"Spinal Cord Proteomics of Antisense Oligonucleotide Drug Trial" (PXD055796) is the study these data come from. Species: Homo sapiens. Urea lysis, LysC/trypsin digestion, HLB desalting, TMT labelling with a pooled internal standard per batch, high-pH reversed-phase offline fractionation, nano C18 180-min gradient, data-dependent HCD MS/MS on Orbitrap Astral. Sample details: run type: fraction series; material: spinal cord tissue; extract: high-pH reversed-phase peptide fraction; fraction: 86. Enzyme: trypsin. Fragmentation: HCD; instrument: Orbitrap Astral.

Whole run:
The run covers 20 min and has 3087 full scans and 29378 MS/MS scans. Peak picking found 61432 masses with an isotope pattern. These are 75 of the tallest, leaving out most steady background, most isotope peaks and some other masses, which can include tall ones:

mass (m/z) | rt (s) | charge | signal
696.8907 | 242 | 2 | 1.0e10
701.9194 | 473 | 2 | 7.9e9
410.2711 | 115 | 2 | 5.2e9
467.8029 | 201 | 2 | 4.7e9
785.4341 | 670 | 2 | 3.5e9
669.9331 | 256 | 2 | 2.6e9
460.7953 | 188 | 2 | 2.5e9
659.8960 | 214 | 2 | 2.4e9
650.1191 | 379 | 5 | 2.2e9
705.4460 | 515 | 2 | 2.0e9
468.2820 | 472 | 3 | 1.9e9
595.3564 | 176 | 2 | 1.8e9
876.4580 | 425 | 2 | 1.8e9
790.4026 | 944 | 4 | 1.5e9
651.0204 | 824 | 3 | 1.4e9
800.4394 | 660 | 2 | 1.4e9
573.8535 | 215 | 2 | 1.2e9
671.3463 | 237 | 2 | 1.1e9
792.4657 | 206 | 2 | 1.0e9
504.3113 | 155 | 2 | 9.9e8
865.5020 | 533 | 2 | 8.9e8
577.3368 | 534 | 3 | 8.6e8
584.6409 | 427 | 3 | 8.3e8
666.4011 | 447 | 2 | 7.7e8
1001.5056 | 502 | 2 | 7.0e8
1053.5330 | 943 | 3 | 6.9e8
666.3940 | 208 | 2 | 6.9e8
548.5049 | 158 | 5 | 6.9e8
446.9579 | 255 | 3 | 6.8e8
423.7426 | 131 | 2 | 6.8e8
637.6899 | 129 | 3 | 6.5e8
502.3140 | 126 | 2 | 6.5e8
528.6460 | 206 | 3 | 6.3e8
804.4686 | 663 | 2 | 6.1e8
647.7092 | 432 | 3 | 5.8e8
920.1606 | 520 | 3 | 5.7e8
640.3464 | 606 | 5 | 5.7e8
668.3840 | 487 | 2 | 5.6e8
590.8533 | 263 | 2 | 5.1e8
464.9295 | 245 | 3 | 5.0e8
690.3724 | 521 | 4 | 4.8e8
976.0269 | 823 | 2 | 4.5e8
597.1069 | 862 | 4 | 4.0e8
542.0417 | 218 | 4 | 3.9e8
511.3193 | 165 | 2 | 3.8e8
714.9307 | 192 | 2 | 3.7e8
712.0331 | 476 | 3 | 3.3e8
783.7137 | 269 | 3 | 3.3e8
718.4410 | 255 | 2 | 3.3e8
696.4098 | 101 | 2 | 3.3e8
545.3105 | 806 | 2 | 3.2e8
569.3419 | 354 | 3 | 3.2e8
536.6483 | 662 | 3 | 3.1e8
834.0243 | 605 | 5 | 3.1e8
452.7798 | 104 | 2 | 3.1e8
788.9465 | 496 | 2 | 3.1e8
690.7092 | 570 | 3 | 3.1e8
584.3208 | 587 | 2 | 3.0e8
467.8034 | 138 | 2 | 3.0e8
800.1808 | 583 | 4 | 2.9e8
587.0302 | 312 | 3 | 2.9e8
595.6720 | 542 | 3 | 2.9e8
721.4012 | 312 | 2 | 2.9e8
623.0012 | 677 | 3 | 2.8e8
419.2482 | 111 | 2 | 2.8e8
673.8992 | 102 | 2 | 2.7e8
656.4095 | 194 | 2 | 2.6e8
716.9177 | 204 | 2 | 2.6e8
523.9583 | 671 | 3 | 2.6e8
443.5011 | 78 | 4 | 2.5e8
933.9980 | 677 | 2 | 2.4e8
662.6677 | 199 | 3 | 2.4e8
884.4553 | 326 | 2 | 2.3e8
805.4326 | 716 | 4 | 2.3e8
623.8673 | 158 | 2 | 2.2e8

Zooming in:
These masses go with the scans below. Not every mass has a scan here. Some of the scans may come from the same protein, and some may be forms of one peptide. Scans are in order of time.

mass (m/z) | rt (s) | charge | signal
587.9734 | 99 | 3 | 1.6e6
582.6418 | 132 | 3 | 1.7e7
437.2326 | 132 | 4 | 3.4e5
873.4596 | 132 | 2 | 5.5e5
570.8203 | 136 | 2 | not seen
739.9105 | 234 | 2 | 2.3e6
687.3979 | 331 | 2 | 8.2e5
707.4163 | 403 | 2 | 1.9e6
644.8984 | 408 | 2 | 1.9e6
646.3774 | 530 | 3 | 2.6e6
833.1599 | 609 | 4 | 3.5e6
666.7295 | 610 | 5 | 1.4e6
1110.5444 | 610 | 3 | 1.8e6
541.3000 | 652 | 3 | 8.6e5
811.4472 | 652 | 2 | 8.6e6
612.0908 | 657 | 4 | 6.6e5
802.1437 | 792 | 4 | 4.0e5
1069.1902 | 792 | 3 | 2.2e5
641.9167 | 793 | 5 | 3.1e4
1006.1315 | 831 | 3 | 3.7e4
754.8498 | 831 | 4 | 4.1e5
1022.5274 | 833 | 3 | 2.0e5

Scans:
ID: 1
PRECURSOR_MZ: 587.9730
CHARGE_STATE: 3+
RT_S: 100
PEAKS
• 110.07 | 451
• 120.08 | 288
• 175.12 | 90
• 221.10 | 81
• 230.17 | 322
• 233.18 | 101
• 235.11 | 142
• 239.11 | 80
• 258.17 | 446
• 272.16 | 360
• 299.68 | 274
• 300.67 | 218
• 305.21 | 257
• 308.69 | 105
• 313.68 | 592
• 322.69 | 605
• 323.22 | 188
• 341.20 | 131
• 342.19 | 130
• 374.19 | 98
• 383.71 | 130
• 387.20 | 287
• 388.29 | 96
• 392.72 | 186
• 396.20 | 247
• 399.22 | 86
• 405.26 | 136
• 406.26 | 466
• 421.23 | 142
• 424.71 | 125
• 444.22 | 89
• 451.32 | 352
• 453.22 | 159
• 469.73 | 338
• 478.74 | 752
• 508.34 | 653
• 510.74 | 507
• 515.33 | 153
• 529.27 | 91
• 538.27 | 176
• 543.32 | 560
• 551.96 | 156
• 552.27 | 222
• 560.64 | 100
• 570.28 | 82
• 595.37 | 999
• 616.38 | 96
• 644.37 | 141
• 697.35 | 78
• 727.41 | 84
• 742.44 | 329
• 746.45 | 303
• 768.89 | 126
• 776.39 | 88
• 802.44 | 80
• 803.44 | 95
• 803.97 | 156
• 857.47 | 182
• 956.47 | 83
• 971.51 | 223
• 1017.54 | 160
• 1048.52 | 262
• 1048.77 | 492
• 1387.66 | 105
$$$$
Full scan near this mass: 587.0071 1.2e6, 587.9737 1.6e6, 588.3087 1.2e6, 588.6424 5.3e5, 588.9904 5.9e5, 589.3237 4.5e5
Interpreted peaks: y3 (595.37), y2 (508.34), b3^2+ (322.69), b3-H2O^2+ (313.68), b2 (543.32), b7^2+ (510.74), b1 (406.26), imm H (110.07), b2^2+ (272.16), y1 (451.32), y4 (742.44), imm F (120.08), b4-H2O^2+ (387.20), intact tag (305.21), b4^2+ (396.20), y7 (971.51), y5 (857.47), b6^2+ (453.22), a2 (515.33), internal-FS (235.11), b3 (644.37), b5^2+ (424.71), a3 (616.38), b6-H2O^2+ (444.22), b7-CH4SO (956.47), internal-HT-H2O (221.10), internal-HT (239.11)
Rank 1: [TMTpro]-THTM[Oxidation]GGDFSGK[TMTpro]
Match confidence: almost certain, 99%
From: Kinesin-like protein KIF2A (KIF2A, O00139)

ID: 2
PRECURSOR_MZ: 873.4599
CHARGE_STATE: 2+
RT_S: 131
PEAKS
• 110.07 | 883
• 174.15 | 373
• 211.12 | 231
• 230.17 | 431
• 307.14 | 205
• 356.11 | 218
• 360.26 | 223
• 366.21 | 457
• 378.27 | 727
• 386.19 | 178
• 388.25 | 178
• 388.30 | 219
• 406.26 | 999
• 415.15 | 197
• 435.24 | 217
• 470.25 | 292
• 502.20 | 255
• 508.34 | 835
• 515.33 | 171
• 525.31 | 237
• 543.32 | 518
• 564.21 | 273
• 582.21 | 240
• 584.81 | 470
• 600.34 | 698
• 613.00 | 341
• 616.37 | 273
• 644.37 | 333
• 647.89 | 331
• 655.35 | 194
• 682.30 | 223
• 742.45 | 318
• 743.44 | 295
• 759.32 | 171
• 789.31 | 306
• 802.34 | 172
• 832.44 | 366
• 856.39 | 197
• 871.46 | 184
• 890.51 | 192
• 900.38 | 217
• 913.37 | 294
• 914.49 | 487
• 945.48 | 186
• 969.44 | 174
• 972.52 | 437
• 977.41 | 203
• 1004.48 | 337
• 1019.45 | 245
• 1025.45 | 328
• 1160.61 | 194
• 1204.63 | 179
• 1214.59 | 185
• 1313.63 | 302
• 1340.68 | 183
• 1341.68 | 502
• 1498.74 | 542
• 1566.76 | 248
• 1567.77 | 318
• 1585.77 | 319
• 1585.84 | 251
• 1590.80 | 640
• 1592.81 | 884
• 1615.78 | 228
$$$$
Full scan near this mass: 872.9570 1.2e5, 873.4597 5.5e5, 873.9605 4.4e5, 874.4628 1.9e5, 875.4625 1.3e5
Against scan 1, this peptide measures about 15.99 Da lighter. Shared peaks include scan 1's b1, b2, b3, y2 and y4.
Interpreted peaks: b1 (406.26), imm H (110.07), y2 (508.34), a1 (378.27), b2 (543.32), y6 (914.49), b5 (832.44), b7 (1004.48), b3 (644.37), y4 (742.45), a3 (616.37), b2-H2O (525.31), b6-H2O (871.46), y10 (1340.68), a2 (515.33)
Rank 1: [TMTpro]-THTMGGDFSGK[TMTpro]
Match confidence: almost certain, 99%
From: Kinesin-like protein KIF2A (KIF2A, O00139)

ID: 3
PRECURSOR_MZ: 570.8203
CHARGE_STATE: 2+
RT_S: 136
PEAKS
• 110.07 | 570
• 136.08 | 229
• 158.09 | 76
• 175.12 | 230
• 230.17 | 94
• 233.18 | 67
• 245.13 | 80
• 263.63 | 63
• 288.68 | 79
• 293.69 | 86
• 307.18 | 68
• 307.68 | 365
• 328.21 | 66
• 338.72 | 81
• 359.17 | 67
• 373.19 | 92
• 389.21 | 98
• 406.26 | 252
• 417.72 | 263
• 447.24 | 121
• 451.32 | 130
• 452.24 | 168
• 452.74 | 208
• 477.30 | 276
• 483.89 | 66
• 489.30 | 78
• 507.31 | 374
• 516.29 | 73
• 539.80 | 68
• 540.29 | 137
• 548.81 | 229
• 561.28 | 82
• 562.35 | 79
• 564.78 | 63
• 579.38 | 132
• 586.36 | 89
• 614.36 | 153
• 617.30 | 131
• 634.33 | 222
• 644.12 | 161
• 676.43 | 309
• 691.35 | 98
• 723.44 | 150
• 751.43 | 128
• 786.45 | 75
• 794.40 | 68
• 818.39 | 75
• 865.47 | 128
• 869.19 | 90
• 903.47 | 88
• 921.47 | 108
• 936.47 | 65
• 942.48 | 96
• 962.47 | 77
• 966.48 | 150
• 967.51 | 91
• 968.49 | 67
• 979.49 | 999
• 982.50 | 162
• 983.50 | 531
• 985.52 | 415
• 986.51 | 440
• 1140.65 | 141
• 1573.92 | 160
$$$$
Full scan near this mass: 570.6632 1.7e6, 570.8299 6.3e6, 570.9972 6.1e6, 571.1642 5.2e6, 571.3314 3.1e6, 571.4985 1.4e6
Interpreted peaks: b2 (507.31), b1 (406.26), y1 (175.12), y5 (634.33), a4 (723.44), y5-NH3 (617.30), b5 (865.47), b4 (751.43), y3-NH3 (373.19), b3-H2O (586.36), b2-H2O (489.30), y1-NH3 (158.09)
Rank 1: [TMTpro]-TTPFNTR
Match confidence: highly likely, 95%
From: HLA class II histocompatibility antigen, DM beta chain (HLA-DMB, P28068)

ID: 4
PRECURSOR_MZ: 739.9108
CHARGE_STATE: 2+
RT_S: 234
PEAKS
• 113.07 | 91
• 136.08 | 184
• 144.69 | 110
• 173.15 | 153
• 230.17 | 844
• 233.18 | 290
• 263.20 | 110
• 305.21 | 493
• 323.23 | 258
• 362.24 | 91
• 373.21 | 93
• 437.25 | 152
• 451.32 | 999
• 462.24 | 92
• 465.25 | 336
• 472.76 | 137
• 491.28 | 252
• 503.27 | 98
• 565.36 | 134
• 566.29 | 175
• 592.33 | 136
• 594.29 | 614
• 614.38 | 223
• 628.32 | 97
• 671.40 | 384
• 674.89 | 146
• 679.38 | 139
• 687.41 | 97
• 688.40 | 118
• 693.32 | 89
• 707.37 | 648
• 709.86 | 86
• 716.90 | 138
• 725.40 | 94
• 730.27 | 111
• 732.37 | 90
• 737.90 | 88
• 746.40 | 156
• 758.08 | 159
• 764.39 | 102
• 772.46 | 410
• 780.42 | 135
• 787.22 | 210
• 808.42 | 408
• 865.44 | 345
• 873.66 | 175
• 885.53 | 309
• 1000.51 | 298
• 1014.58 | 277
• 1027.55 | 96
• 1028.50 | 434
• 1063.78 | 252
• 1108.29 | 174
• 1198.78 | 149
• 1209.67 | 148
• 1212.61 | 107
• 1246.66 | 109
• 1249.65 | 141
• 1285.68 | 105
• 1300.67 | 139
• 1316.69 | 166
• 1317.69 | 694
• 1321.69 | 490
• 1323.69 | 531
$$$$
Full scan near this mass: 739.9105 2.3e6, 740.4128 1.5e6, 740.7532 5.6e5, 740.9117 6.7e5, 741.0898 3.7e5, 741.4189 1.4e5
Interpreted peaks: y1 (451.32), b3 (707.37), b2 (594.29), intact tag (305.21), b6 (1028.50), y4 (772.46), b4 (808.42), y3 (671.40), b5 (865.44), b1 (465.25), y5 (885.53), a6 (1000.51), y6 (1014.58), y2 (614.38), imm Y (136.08), a2 (566.29), a1 (437.25), a3 (679.38), a4 (780.42)
Rank 1: [TMTpro]-C[Carbamidomethyl]ELTGYK[TMTpro]
Match confidence: almost certain, 99%
From: Contactin-associated protein 1 (CNTNAP1, P78357)

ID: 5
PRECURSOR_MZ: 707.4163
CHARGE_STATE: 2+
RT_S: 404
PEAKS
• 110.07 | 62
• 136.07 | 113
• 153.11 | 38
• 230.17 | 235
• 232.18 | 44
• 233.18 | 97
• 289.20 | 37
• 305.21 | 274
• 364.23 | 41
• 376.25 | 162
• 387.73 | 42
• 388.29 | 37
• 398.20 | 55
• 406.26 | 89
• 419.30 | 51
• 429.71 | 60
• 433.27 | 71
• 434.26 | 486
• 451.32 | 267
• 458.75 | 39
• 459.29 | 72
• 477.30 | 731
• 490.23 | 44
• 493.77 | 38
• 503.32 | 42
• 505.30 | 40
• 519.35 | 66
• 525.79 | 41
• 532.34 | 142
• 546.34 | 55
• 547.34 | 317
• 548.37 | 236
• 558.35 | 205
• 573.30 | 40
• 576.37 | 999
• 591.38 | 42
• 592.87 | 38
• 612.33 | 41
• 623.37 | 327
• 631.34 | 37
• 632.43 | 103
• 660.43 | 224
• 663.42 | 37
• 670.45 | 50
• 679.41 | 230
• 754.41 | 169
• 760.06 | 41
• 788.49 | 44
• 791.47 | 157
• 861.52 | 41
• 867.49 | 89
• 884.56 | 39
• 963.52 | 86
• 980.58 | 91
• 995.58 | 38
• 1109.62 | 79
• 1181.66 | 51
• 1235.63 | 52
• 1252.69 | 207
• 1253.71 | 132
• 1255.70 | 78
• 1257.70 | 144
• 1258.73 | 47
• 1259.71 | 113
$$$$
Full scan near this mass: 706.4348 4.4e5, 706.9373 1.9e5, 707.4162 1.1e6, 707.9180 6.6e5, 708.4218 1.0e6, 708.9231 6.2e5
Interpreted peaks: b1 (434.26), y3 (623.37), b2 (547.34), intact tag (305.21), y1 (451.32), b3 (660.43), y4 (754.41), b4 (791.47), a3 (632.43), y6 (980.58), a1 (406.26), y5 (867.49), b6 (963.52), a2 (519.35)
Rank 1: [TMTpro]-ELLMGDK[TMTpro]
Match confidence: about even, 50%
From: Transforming growth factor-beta receptor-associated protein 1 (TGFBRAP1, Q8WUH2) (or a close relative), if the peptide is right

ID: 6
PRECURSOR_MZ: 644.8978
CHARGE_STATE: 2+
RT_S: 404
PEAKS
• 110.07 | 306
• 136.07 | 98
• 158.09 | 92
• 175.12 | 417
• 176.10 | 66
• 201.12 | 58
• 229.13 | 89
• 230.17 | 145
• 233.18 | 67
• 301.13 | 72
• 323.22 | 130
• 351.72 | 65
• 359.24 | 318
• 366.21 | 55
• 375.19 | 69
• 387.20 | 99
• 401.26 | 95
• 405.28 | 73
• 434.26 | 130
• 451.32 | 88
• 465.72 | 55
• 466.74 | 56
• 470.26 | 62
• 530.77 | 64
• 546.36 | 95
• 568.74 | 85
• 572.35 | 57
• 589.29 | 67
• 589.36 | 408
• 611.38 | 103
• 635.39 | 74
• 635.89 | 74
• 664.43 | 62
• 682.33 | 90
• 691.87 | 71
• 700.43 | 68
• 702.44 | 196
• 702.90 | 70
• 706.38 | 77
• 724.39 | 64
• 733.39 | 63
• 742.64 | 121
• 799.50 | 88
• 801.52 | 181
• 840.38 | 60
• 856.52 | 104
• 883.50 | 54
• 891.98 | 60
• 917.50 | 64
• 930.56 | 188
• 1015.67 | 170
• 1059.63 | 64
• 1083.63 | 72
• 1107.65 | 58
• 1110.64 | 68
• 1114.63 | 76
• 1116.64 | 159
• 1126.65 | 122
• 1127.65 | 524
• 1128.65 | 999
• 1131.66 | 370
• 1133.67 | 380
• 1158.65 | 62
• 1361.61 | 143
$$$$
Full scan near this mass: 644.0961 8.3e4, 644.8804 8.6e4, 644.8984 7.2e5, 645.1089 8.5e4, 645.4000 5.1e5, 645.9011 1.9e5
Interpreted peaks: y1 (175.12), b3 (589.36), y3 (359.24), b4 (702.44), b6 (930.56), b5 (801.52), y8 (856.52), y1-NH3 (158.09), y2-NH3 (229.13), y7 (799.50), precursor-H2O^2+ (635.89), a1 (405.28), y6 (700.43)
Rank 1: [TMTpro]-QGVLVELAR
Match confidence: almost certain, 99%
From: Neurochondrin (NCDN, Q9UBB6)

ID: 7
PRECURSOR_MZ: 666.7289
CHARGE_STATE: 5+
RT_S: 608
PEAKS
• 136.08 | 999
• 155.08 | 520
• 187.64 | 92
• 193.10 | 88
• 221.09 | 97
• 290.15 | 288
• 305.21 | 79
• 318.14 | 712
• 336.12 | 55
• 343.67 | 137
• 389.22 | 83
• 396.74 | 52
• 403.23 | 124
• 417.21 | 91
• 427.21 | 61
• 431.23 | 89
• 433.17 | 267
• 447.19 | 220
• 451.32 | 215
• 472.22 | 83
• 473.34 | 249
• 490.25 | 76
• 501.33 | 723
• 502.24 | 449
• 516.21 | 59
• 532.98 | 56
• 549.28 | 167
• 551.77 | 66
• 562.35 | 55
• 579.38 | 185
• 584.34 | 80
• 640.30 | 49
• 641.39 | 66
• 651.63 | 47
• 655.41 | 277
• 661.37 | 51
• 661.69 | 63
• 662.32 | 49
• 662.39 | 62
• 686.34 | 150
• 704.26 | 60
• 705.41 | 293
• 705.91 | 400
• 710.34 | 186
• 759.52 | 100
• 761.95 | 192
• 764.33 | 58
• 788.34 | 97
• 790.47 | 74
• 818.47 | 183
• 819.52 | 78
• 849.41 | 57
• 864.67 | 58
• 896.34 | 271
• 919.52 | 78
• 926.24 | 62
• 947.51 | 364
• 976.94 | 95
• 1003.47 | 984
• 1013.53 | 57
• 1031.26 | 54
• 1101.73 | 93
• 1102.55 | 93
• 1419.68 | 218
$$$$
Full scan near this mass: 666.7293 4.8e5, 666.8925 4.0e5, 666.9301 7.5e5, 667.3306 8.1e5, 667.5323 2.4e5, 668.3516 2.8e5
Interpreted peaks: imm Y (136.08), y9 (1003.47), b2 (501.33), internal-PGY (318.14), internal-PG (155.08), y9^2+ (502.24), b6 (947.51), b4 (655.41), internal-PGYD (433.17), a2 (473.34), internal-PGYE (447.19), y13 (1419.68), y13^2+ (710.34), b5 (818.47), y5 (549.28), y6 (686.34), y6^2+ (343.67), internal-GY (221.09), y18^2+ (976.94), y10 (1102.55), internal-VPGY (417.21), internal-PGYI (431.23), internal-GY-CO (193.10), intact tag (305.21), a6 (919.52), a5 (790.47), y10^2+ (551.77), y7 (849.41), internal-GYD (336.12), y18^3+ (651.63)
Rank 1: [TMTpro]-PVPGYEPGYIPGYDTPGYVPGYHGPGYR
Match confidence: highly likely, 90%
From: Contactin-associated protein 1 (CNTNAP1, P78357)

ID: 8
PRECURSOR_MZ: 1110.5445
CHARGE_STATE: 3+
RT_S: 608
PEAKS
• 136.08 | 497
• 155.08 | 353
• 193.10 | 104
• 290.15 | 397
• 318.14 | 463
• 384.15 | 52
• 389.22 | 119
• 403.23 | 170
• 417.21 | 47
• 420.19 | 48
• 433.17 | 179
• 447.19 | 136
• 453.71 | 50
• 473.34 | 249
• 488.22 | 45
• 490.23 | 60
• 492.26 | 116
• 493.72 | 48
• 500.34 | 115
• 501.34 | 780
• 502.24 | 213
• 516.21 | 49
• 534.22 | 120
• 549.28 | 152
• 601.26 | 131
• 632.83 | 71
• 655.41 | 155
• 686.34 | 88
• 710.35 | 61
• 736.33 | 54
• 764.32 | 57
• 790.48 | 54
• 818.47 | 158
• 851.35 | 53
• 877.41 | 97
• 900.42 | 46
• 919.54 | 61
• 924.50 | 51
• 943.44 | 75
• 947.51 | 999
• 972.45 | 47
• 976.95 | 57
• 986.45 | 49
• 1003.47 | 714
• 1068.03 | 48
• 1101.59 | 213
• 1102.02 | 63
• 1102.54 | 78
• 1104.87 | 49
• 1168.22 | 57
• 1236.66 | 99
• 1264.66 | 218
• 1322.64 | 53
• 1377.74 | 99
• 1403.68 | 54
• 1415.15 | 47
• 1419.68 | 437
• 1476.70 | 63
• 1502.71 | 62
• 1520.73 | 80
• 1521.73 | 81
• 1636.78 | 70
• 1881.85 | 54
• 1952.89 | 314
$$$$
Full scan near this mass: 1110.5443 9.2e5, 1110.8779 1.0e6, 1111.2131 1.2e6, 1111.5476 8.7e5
Same neutral mass as scan 7, at another charge and at about the same time. The peaks in common include scan 7's y5, y6, y9, y9^2+, y10, y13, y13^2+ and y18^2+.
Interpreted peaks: b6 (947.51), b2 (501.34), y9 (1003.47), imm Y (136.08), internal-PGY (318.14), y13 (1419.68), internal-PG (155.08), y18 (1952.89), a2 (473.34), b9 (1264.66), b8 (1101.59), y9^2+ (502.24), internal-PGYD (433.17), b5 (818.47), b4 (655.41), y5 (549.28), internal-PGYE (447.19), internal-PGYEPG (601.26), internal-PGYDT (534.22), y4 (492.26), a9 (1236.66), b10 (1377.74), y6 (686.34), y14 isotope (1521.73), y14 (1520.73), y10 (1102.54), y14-H2O (1502.71), y13^2+ (710.35), y18^2+ (976.95), a5 (790.48), y12 (1322.64), y8^2+ (453.71), y9-NH3 (986.45), precursor-NH3^3+ (1104.87), y9-NH3^2+ (493.72), internal-VPGY (417.21), y26^2+ (1415.15)
Rank 1: [TMTpro]-PVPGYEPGYIPGYDTPGYVPGYHGPGYR
Match confidence: almost certain, 99%
From: Contactin-associated protein 1 (CNTNAP1, P78357)

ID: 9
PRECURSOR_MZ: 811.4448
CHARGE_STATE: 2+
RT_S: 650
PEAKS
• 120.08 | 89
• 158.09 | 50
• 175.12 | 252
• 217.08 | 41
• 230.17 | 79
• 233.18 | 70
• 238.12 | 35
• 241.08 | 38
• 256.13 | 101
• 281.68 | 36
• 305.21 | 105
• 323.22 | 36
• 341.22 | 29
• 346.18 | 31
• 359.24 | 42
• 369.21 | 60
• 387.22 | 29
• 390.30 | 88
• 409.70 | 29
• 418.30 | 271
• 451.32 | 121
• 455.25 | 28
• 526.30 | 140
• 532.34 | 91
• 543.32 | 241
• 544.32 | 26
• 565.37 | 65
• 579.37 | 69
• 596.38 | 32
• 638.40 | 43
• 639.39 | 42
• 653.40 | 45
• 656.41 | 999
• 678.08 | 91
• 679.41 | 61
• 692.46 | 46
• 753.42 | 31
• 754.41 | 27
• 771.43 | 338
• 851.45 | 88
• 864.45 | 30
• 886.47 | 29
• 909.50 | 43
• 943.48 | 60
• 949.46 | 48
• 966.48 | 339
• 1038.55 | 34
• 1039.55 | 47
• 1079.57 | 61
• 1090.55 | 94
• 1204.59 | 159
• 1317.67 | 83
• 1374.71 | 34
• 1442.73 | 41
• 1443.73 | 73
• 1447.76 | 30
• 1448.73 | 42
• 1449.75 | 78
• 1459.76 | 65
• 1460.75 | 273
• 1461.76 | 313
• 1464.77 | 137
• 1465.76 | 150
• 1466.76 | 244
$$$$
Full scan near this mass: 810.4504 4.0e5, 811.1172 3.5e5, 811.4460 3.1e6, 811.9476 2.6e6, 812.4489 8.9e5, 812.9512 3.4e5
Interpreted peaks: y6 (656.41), b6 (966.48), y7 (771.43), b1 (418.30), y1 (175.12), y5 (543.32), y11 (1204.59), y5-NH3 (526.30), intact tag (305.21), internal-PSA (256.13), y10 (1090.55), b2 (532.34), imm F (120.08), a1 (390.30), b5 (851.45), b10-NH3 (1317.67), b7 (1079.57), b3 (679.41), y9 (943.48), internal-IPSA (369.21), y1-NH3 (158.09), b6-NH3 (949.46), y6-H2O (638.40), y3 (359.24), y6-NH3 (639.39), internal-PSA-H2O (238.12), y7-H2O (753.42), y8 (886.47), y7-NH3 (754.41)
Rank 1: [TMTpro]-LNFGDDIPSALR
Match confidence: almost certain, 99%
From: E3 ubiquitin-protein ligase CHIP (STUB1, Q9UNE7)

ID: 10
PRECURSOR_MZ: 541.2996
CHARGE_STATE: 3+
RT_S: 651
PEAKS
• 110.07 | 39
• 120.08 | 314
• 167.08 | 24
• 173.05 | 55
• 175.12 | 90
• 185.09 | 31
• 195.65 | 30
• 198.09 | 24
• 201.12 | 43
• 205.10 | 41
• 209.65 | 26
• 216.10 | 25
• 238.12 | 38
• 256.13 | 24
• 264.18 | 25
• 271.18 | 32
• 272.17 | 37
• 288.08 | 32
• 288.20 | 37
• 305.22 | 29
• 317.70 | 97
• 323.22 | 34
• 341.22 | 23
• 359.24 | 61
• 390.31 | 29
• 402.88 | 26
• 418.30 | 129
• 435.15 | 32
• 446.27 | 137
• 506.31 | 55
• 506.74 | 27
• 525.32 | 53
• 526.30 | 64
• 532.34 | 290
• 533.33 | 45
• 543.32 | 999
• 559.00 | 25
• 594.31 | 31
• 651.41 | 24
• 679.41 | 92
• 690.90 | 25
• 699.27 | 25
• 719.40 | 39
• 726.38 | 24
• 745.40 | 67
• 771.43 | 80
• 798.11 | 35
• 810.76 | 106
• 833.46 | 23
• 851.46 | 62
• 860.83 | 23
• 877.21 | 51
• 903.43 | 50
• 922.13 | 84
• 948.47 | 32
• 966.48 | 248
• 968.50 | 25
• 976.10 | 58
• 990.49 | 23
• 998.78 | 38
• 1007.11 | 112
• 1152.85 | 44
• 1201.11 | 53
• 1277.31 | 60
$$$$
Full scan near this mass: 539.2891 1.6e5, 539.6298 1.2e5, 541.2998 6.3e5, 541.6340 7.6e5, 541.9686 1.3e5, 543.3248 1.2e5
Same neutral mass as scan 9, at another charge and at about the same time. Recurring here: that scan's b2, b3, b5, b6, y1, y3, y5 and y7.
Interpreted peaks: y5 (543.32), imm F (120.08), b2 (532.34), b6 (966.48), y4 (446.27), b1 (418.30), b3 (679.41), y1 (175.12), y7 (771.43), y5-NH3 (526.30), b5 (851.46), y3 (359.24), internal-GD (173.05), y5-H2O (525.32), internal-FG (205.10), b4-NH3 (719.40), internal-PSA-H2O (238.12), y5^2+ (272.17), y2 (288.20), b6-H2O (948.47), y2-NH3 (271.18), internal-FGDD (435.15), internal-GDD (288.08), internal-PS (185.09), intact tag (305.22), internal-PSA (256.13), internal-PS-H2O (167.08), a3 (651.41)
Rank 1: [TMTpro]-LNFGDDIPSALR
Match confidence: almost certain, 99%
From: E3 ubiquitin-protein ligase CHIP (STUB1, Q9UNE7)

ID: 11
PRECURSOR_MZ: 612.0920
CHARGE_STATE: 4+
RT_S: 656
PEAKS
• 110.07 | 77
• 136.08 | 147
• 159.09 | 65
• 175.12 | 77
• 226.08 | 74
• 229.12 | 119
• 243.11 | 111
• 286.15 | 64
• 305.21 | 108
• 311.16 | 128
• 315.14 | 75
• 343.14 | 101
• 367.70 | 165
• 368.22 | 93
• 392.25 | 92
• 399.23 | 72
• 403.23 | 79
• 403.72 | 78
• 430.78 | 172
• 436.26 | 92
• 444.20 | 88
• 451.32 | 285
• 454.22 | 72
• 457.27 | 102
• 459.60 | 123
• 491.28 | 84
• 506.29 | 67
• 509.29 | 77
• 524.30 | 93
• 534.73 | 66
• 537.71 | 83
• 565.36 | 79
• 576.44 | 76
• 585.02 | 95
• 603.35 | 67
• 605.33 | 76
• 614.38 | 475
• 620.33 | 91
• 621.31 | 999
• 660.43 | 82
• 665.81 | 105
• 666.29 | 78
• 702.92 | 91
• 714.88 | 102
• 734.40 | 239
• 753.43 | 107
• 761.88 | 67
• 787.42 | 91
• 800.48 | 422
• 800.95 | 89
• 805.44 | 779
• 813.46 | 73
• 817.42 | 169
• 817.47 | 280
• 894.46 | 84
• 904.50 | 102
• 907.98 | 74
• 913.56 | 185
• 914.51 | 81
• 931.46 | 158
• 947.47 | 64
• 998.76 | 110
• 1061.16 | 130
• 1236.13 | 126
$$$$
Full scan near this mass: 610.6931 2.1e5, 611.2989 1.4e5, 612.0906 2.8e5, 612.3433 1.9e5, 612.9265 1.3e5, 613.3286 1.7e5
Interpreted peaks: b3 (621.31), b5 (805.44), y2 (614.38), y4 (800.48), y1 (451.32), b4 (734.40), y5 (913.56), imm Y (136.08), internal-DL (229.12), internal-NQ (243.11), intact tag (305.21), y10^2+ (714.88), b6 (904.50), b1 (392.25), b5-H2O (787.42), b2 (506.29)
Rank 1: [TMTpro]-SNDLAVLDASNQISVYK[TMTpro]
Match confidence: almost certain, 99%
From: Elongator complex protein 1 (ELP1, O95163)

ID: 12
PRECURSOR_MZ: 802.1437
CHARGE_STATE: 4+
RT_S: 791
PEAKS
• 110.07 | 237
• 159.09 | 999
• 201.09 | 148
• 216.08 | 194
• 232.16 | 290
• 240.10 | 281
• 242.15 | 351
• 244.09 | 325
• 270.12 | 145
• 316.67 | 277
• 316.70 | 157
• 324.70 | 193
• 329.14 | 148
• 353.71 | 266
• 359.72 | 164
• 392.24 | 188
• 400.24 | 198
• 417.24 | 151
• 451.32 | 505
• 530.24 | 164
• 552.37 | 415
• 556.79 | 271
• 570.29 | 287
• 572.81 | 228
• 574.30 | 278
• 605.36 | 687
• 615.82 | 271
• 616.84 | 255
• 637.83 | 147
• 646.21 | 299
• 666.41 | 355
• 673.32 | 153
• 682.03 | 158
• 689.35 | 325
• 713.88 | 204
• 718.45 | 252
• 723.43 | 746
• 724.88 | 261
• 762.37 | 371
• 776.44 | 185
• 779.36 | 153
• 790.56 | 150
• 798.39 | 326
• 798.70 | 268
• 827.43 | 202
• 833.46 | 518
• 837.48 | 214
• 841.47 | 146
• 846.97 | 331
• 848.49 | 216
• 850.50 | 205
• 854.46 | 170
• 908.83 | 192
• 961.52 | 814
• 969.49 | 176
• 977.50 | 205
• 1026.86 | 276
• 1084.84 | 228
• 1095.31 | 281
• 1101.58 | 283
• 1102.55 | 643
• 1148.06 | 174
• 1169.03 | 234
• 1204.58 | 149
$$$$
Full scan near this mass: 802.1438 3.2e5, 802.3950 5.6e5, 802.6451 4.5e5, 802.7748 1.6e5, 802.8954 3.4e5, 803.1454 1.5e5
Interpreted peaks: imm W (159.09), b6 (961.52), y4 (723.43), b3 (605.36), b5 (833.46), y1 (451.32), y2 (552.37), y3 (666.41), y4-NH3^2+ (353.71), y3-H2O^2+ (324.70), b1 (392.24), y6 (969.49), y5 (854.46), internal-AEQ (329.14)
Rank 1: [TMTpro]-SVNLDQWTAEQIQC[Carbamidomethyl]MQDMGNTK[TMTpro]
Match confidence: almost certain, 99%
From: Stromal membrane-associated protein 1 (SMAP1, Q8IYB5)

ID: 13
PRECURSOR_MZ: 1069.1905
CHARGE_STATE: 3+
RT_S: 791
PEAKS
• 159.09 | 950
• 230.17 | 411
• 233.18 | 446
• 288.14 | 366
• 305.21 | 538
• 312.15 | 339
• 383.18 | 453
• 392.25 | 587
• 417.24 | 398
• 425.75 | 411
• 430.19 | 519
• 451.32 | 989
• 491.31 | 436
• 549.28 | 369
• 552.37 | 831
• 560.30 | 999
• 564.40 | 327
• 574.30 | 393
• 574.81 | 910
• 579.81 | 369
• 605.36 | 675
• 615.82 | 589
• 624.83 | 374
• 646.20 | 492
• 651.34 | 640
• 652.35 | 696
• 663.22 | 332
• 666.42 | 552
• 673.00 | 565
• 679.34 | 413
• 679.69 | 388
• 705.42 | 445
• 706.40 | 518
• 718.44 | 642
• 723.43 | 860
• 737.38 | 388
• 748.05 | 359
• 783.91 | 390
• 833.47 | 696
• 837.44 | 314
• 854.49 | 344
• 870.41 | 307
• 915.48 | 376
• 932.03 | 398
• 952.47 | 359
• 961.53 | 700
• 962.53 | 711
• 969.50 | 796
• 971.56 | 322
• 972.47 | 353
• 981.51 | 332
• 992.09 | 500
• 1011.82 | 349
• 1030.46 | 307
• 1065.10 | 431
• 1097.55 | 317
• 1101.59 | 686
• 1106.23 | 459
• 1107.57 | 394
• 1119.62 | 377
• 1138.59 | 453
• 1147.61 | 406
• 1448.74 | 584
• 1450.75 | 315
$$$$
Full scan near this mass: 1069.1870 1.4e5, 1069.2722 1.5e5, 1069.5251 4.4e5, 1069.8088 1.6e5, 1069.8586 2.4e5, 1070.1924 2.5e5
The same neutral mass as scan 12, in a different charge state and at about the same time. Shared peaks include scan 12's b3, b5, b6, y1, y2, y3, y4 and y6.
Interpreted peaks: y1 (451.32), imm W (159.09), y4 (723.43), y2 (552.37), y6 (969.50), b6 isotope (962.53), b6 (961.53), b5 (833.47), b3 (605.36), b4 (718.44), b1 (392.25), b10 (1448.74), y3 (666.42), intact tag (305.21), internal-TAEQ (430.19), y4-NH3 (706.40), y4-H2O (705.42), b2 (491.31), b7 (1147.61), a7 (1119.62), y7^2+ (549.28), y6-NH3 (952.47), y7 (1097.55), y5-NH3 (837.44), y12-H2O^2+ (870.41)
Rank 1: [TMTpro]-SVNLDQWTAEQIQC[Carbamidomethyl]MQDMGNTK[TMTpro]
Match confidence: almost certain, 99%
From: Stromal membrane-associated protein 1 (SMAP1, Q8IYB5)

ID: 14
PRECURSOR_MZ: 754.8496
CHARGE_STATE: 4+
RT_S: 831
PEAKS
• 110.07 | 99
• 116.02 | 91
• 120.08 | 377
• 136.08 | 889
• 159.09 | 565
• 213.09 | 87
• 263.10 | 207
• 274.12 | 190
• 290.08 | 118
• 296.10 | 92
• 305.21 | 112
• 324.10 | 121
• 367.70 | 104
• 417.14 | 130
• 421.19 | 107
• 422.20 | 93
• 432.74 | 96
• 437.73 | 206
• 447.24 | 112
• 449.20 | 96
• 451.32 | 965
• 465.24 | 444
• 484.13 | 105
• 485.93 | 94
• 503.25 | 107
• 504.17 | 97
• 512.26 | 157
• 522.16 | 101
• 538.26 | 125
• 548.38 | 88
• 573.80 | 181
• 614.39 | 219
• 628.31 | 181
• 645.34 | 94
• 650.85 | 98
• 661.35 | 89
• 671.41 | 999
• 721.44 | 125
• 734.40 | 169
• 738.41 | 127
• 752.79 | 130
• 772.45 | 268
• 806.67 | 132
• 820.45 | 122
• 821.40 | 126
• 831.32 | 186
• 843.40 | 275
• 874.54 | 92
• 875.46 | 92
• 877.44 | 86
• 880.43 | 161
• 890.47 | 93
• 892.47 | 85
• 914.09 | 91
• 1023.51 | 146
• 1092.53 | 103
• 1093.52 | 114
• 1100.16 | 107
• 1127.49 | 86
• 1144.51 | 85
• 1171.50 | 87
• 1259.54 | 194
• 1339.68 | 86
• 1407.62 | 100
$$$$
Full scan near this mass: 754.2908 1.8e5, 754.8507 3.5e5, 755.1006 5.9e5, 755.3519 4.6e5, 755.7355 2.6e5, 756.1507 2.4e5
Relative to scan 4, this peptide measures about 1537.56 Da heavier. Shared peaks include scan 4's b1, y1, y2, y3 and y4.
Interpreted peaks: y3 (671.41), y1 (451.32), imm Y (136.08), imm W (159.09), b1 (465.24), imm F (120.08), b4 (843.40), y4 (772.45), y2 (614.39), internal-DF (263.10), b7 (1259.54), internal-SW (274.12), b2 (628.31), internal-WDD (417.14), internal-C[Carbamidomethyl]Y (324.10), internal-C[Carbamidomethyl]E (290.08), intact tag (305.21), internal-FIC[Carbamidomethyl] (421.19), internal-C[Carbamidomethyl]YC[Carbamidomethyl] (484.13), internal-SWDD (504.17), internal-C[Carbamidomethyl]Y-CO (296.10), b6-NH3 (1127.49), b6 (1144.51)
Rank 1: [TMTpro]-C[Carbamidomethyl]YQSWDDFIC[Carbamidomethyl]YC[Carbamidomethyl]ELTGYK[TMTpro]
Match confidence: almost certain, 99%
From: Contactin-associated protein 1 (CNTNAP1, P78357)

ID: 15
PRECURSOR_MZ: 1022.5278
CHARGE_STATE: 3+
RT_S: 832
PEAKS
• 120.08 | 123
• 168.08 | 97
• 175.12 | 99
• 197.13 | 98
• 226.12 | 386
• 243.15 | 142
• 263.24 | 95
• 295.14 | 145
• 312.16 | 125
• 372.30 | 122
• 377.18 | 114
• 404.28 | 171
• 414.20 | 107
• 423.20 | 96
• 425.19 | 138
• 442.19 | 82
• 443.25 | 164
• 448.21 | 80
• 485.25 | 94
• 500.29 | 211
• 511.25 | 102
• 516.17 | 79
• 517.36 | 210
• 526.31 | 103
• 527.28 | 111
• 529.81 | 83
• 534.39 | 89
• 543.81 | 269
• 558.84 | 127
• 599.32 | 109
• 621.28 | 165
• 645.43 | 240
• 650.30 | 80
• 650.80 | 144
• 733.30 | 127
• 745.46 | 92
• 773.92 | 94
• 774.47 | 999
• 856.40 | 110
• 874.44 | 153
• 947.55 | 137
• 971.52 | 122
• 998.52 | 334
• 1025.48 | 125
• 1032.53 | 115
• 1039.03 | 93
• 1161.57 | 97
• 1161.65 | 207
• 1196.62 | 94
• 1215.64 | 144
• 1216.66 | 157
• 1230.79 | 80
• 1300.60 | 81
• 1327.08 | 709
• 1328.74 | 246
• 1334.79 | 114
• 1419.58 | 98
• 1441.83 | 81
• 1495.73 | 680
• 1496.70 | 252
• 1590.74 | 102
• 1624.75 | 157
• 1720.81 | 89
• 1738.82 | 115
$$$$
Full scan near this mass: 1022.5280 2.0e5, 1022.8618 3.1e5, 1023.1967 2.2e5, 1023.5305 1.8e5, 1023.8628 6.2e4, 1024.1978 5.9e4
Interpreted peaks: b4 (774.47), y11 (1495.73), b9 (1328.74), b3 (645.43), b2 (517.36), b1 (404.28), internal-SELL (443.25), y12 (1624.75), y6 (874.44), b8 (1215.64), y16-NH3^2+ (1025.48), imm F (120.08), b15^2+ (1032.53), y1 (175.12), y3 (485.25), y13-NH3 (1720.81), internal-EPQS (442.19), b10 (1441.83), y9^2+ (650.30)
Rank 1: [TMTpro]-VIQEPQSELLEPVC[Carbamidomethyl]HQLFEFYR
Match confidence: almost certain, 99%
From: Hyccin (HYCC1, Q9BYI3)

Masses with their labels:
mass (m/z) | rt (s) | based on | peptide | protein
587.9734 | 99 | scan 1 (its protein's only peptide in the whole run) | [TMTpro]-THTM[Oxidation]GGDFSGK[TMTpro] | KIF2A (rests on one peptide)
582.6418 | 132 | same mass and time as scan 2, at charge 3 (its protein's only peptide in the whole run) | [TMTpro]-THTMGGDFSGK[TMTpro] | KIF2A (rests on one peptide)
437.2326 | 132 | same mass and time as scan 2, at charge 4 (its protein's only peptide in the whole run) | [TMTpro]-THTMGGDFSGK[TMTpro] | KIF2A (rests on one peptide)
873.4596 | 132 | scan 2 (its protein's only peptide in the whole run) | [TMTpro]-THTMGGDFSGK[TMTpro] | KIF2A (rests on one peptide)
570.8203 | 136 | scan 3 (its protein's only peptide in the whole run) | [TMTpro]-TTPFNTR | HLA-DMB (rests on one peptide)
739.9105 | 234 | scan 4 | [TMTpro]-C[Carbamidomethyl]ELTGYK[TMTpro] | CNTNAP1
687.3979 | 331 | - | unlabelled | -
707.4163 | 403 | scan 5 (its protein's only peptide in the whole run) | [TMTpro]-ELLMGDK[TMTpro] (only a guess) | TGFBRAP1 (or a close relative), if the peptide is right (rests on one peptide)
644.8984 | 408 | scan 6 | [TMTpro]-QGVLVELAR | NCDN
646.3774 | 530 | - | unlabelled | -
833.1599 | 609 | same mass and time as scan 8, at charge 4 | [TMTpro]-PVPGYEPGYIPGYDTPGYVPGYHGPGYR | CNTNAP1
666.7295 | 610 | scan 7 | [TMTpro]-PVPGYEPGYIPGYDTPGYVPGYHGPGYR | CNTNAP1
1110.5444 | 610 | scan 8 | [TMTpro]-PVPGYEPGYIPGYDTPGYVPGYHGPGYR | CNTNAP1
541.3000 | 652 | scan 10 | [TMTpro]-LNFGDDIPSALR | STUB1
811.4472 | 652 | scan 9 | [TMTpro]-LNFGDDIPSALR | STUB1
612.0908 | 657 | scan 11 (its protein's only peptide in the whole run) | [TMTpro]-SNDLAVLDASNQISVYK[TMTpro] | ELP1 (rests on one peptide)
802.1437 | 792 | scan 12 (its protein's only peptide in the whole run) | [TMTpro]-SVNLDQWTAEQIQC[Carbamidomethyl]MQDMGNTK[TMTpro] | SMAP1 (rests on one peptide)
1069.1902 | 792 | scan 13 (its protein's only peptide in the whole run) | [TMTpro]-SVNLDQWTAEQIQC[Carbamidomethyl]MQDMGNTK[TMTpro] | SMAP1 (rests on one peptide)
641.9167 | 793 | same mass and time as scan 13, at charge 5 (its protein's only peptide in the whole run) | [TMTpro]-SVNLDQWTAEQIQC[Carbamidomethyl]MQDMGNTK[TMTpro] | SMAP1 (rests on one peptide)
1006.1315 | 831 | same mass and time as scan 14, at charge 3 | [TMTpro]-C[Carbamidomethyl]YQSWDDFIC[Carbamidomethyl]YC[Carbamidomethyl]ELTGYK[TMTpro] | CNTNAP1
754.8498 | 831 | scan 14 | [TMTpro]-C[Carbamidomethyl]YQSWDDFIC[Carbamidomethyl]YC[Carbamidomethyl]ELTGYK[TMTpro] | CNTNAP1
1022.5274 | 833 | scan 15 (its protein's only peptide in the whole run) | [TMTpro]-VIQEPQSELLEPVC[Carbamidomethyl]HQLFEFYR | HYCC1 (rests on one peptide)

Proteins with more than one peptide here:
- Scans 4, 7, 8 and 14: 3 peptides of Contactin-associated protein 1 (CNTNAP1, P78357). These scans cover residues 555-572 and 1031-1058 of its 1384 residues.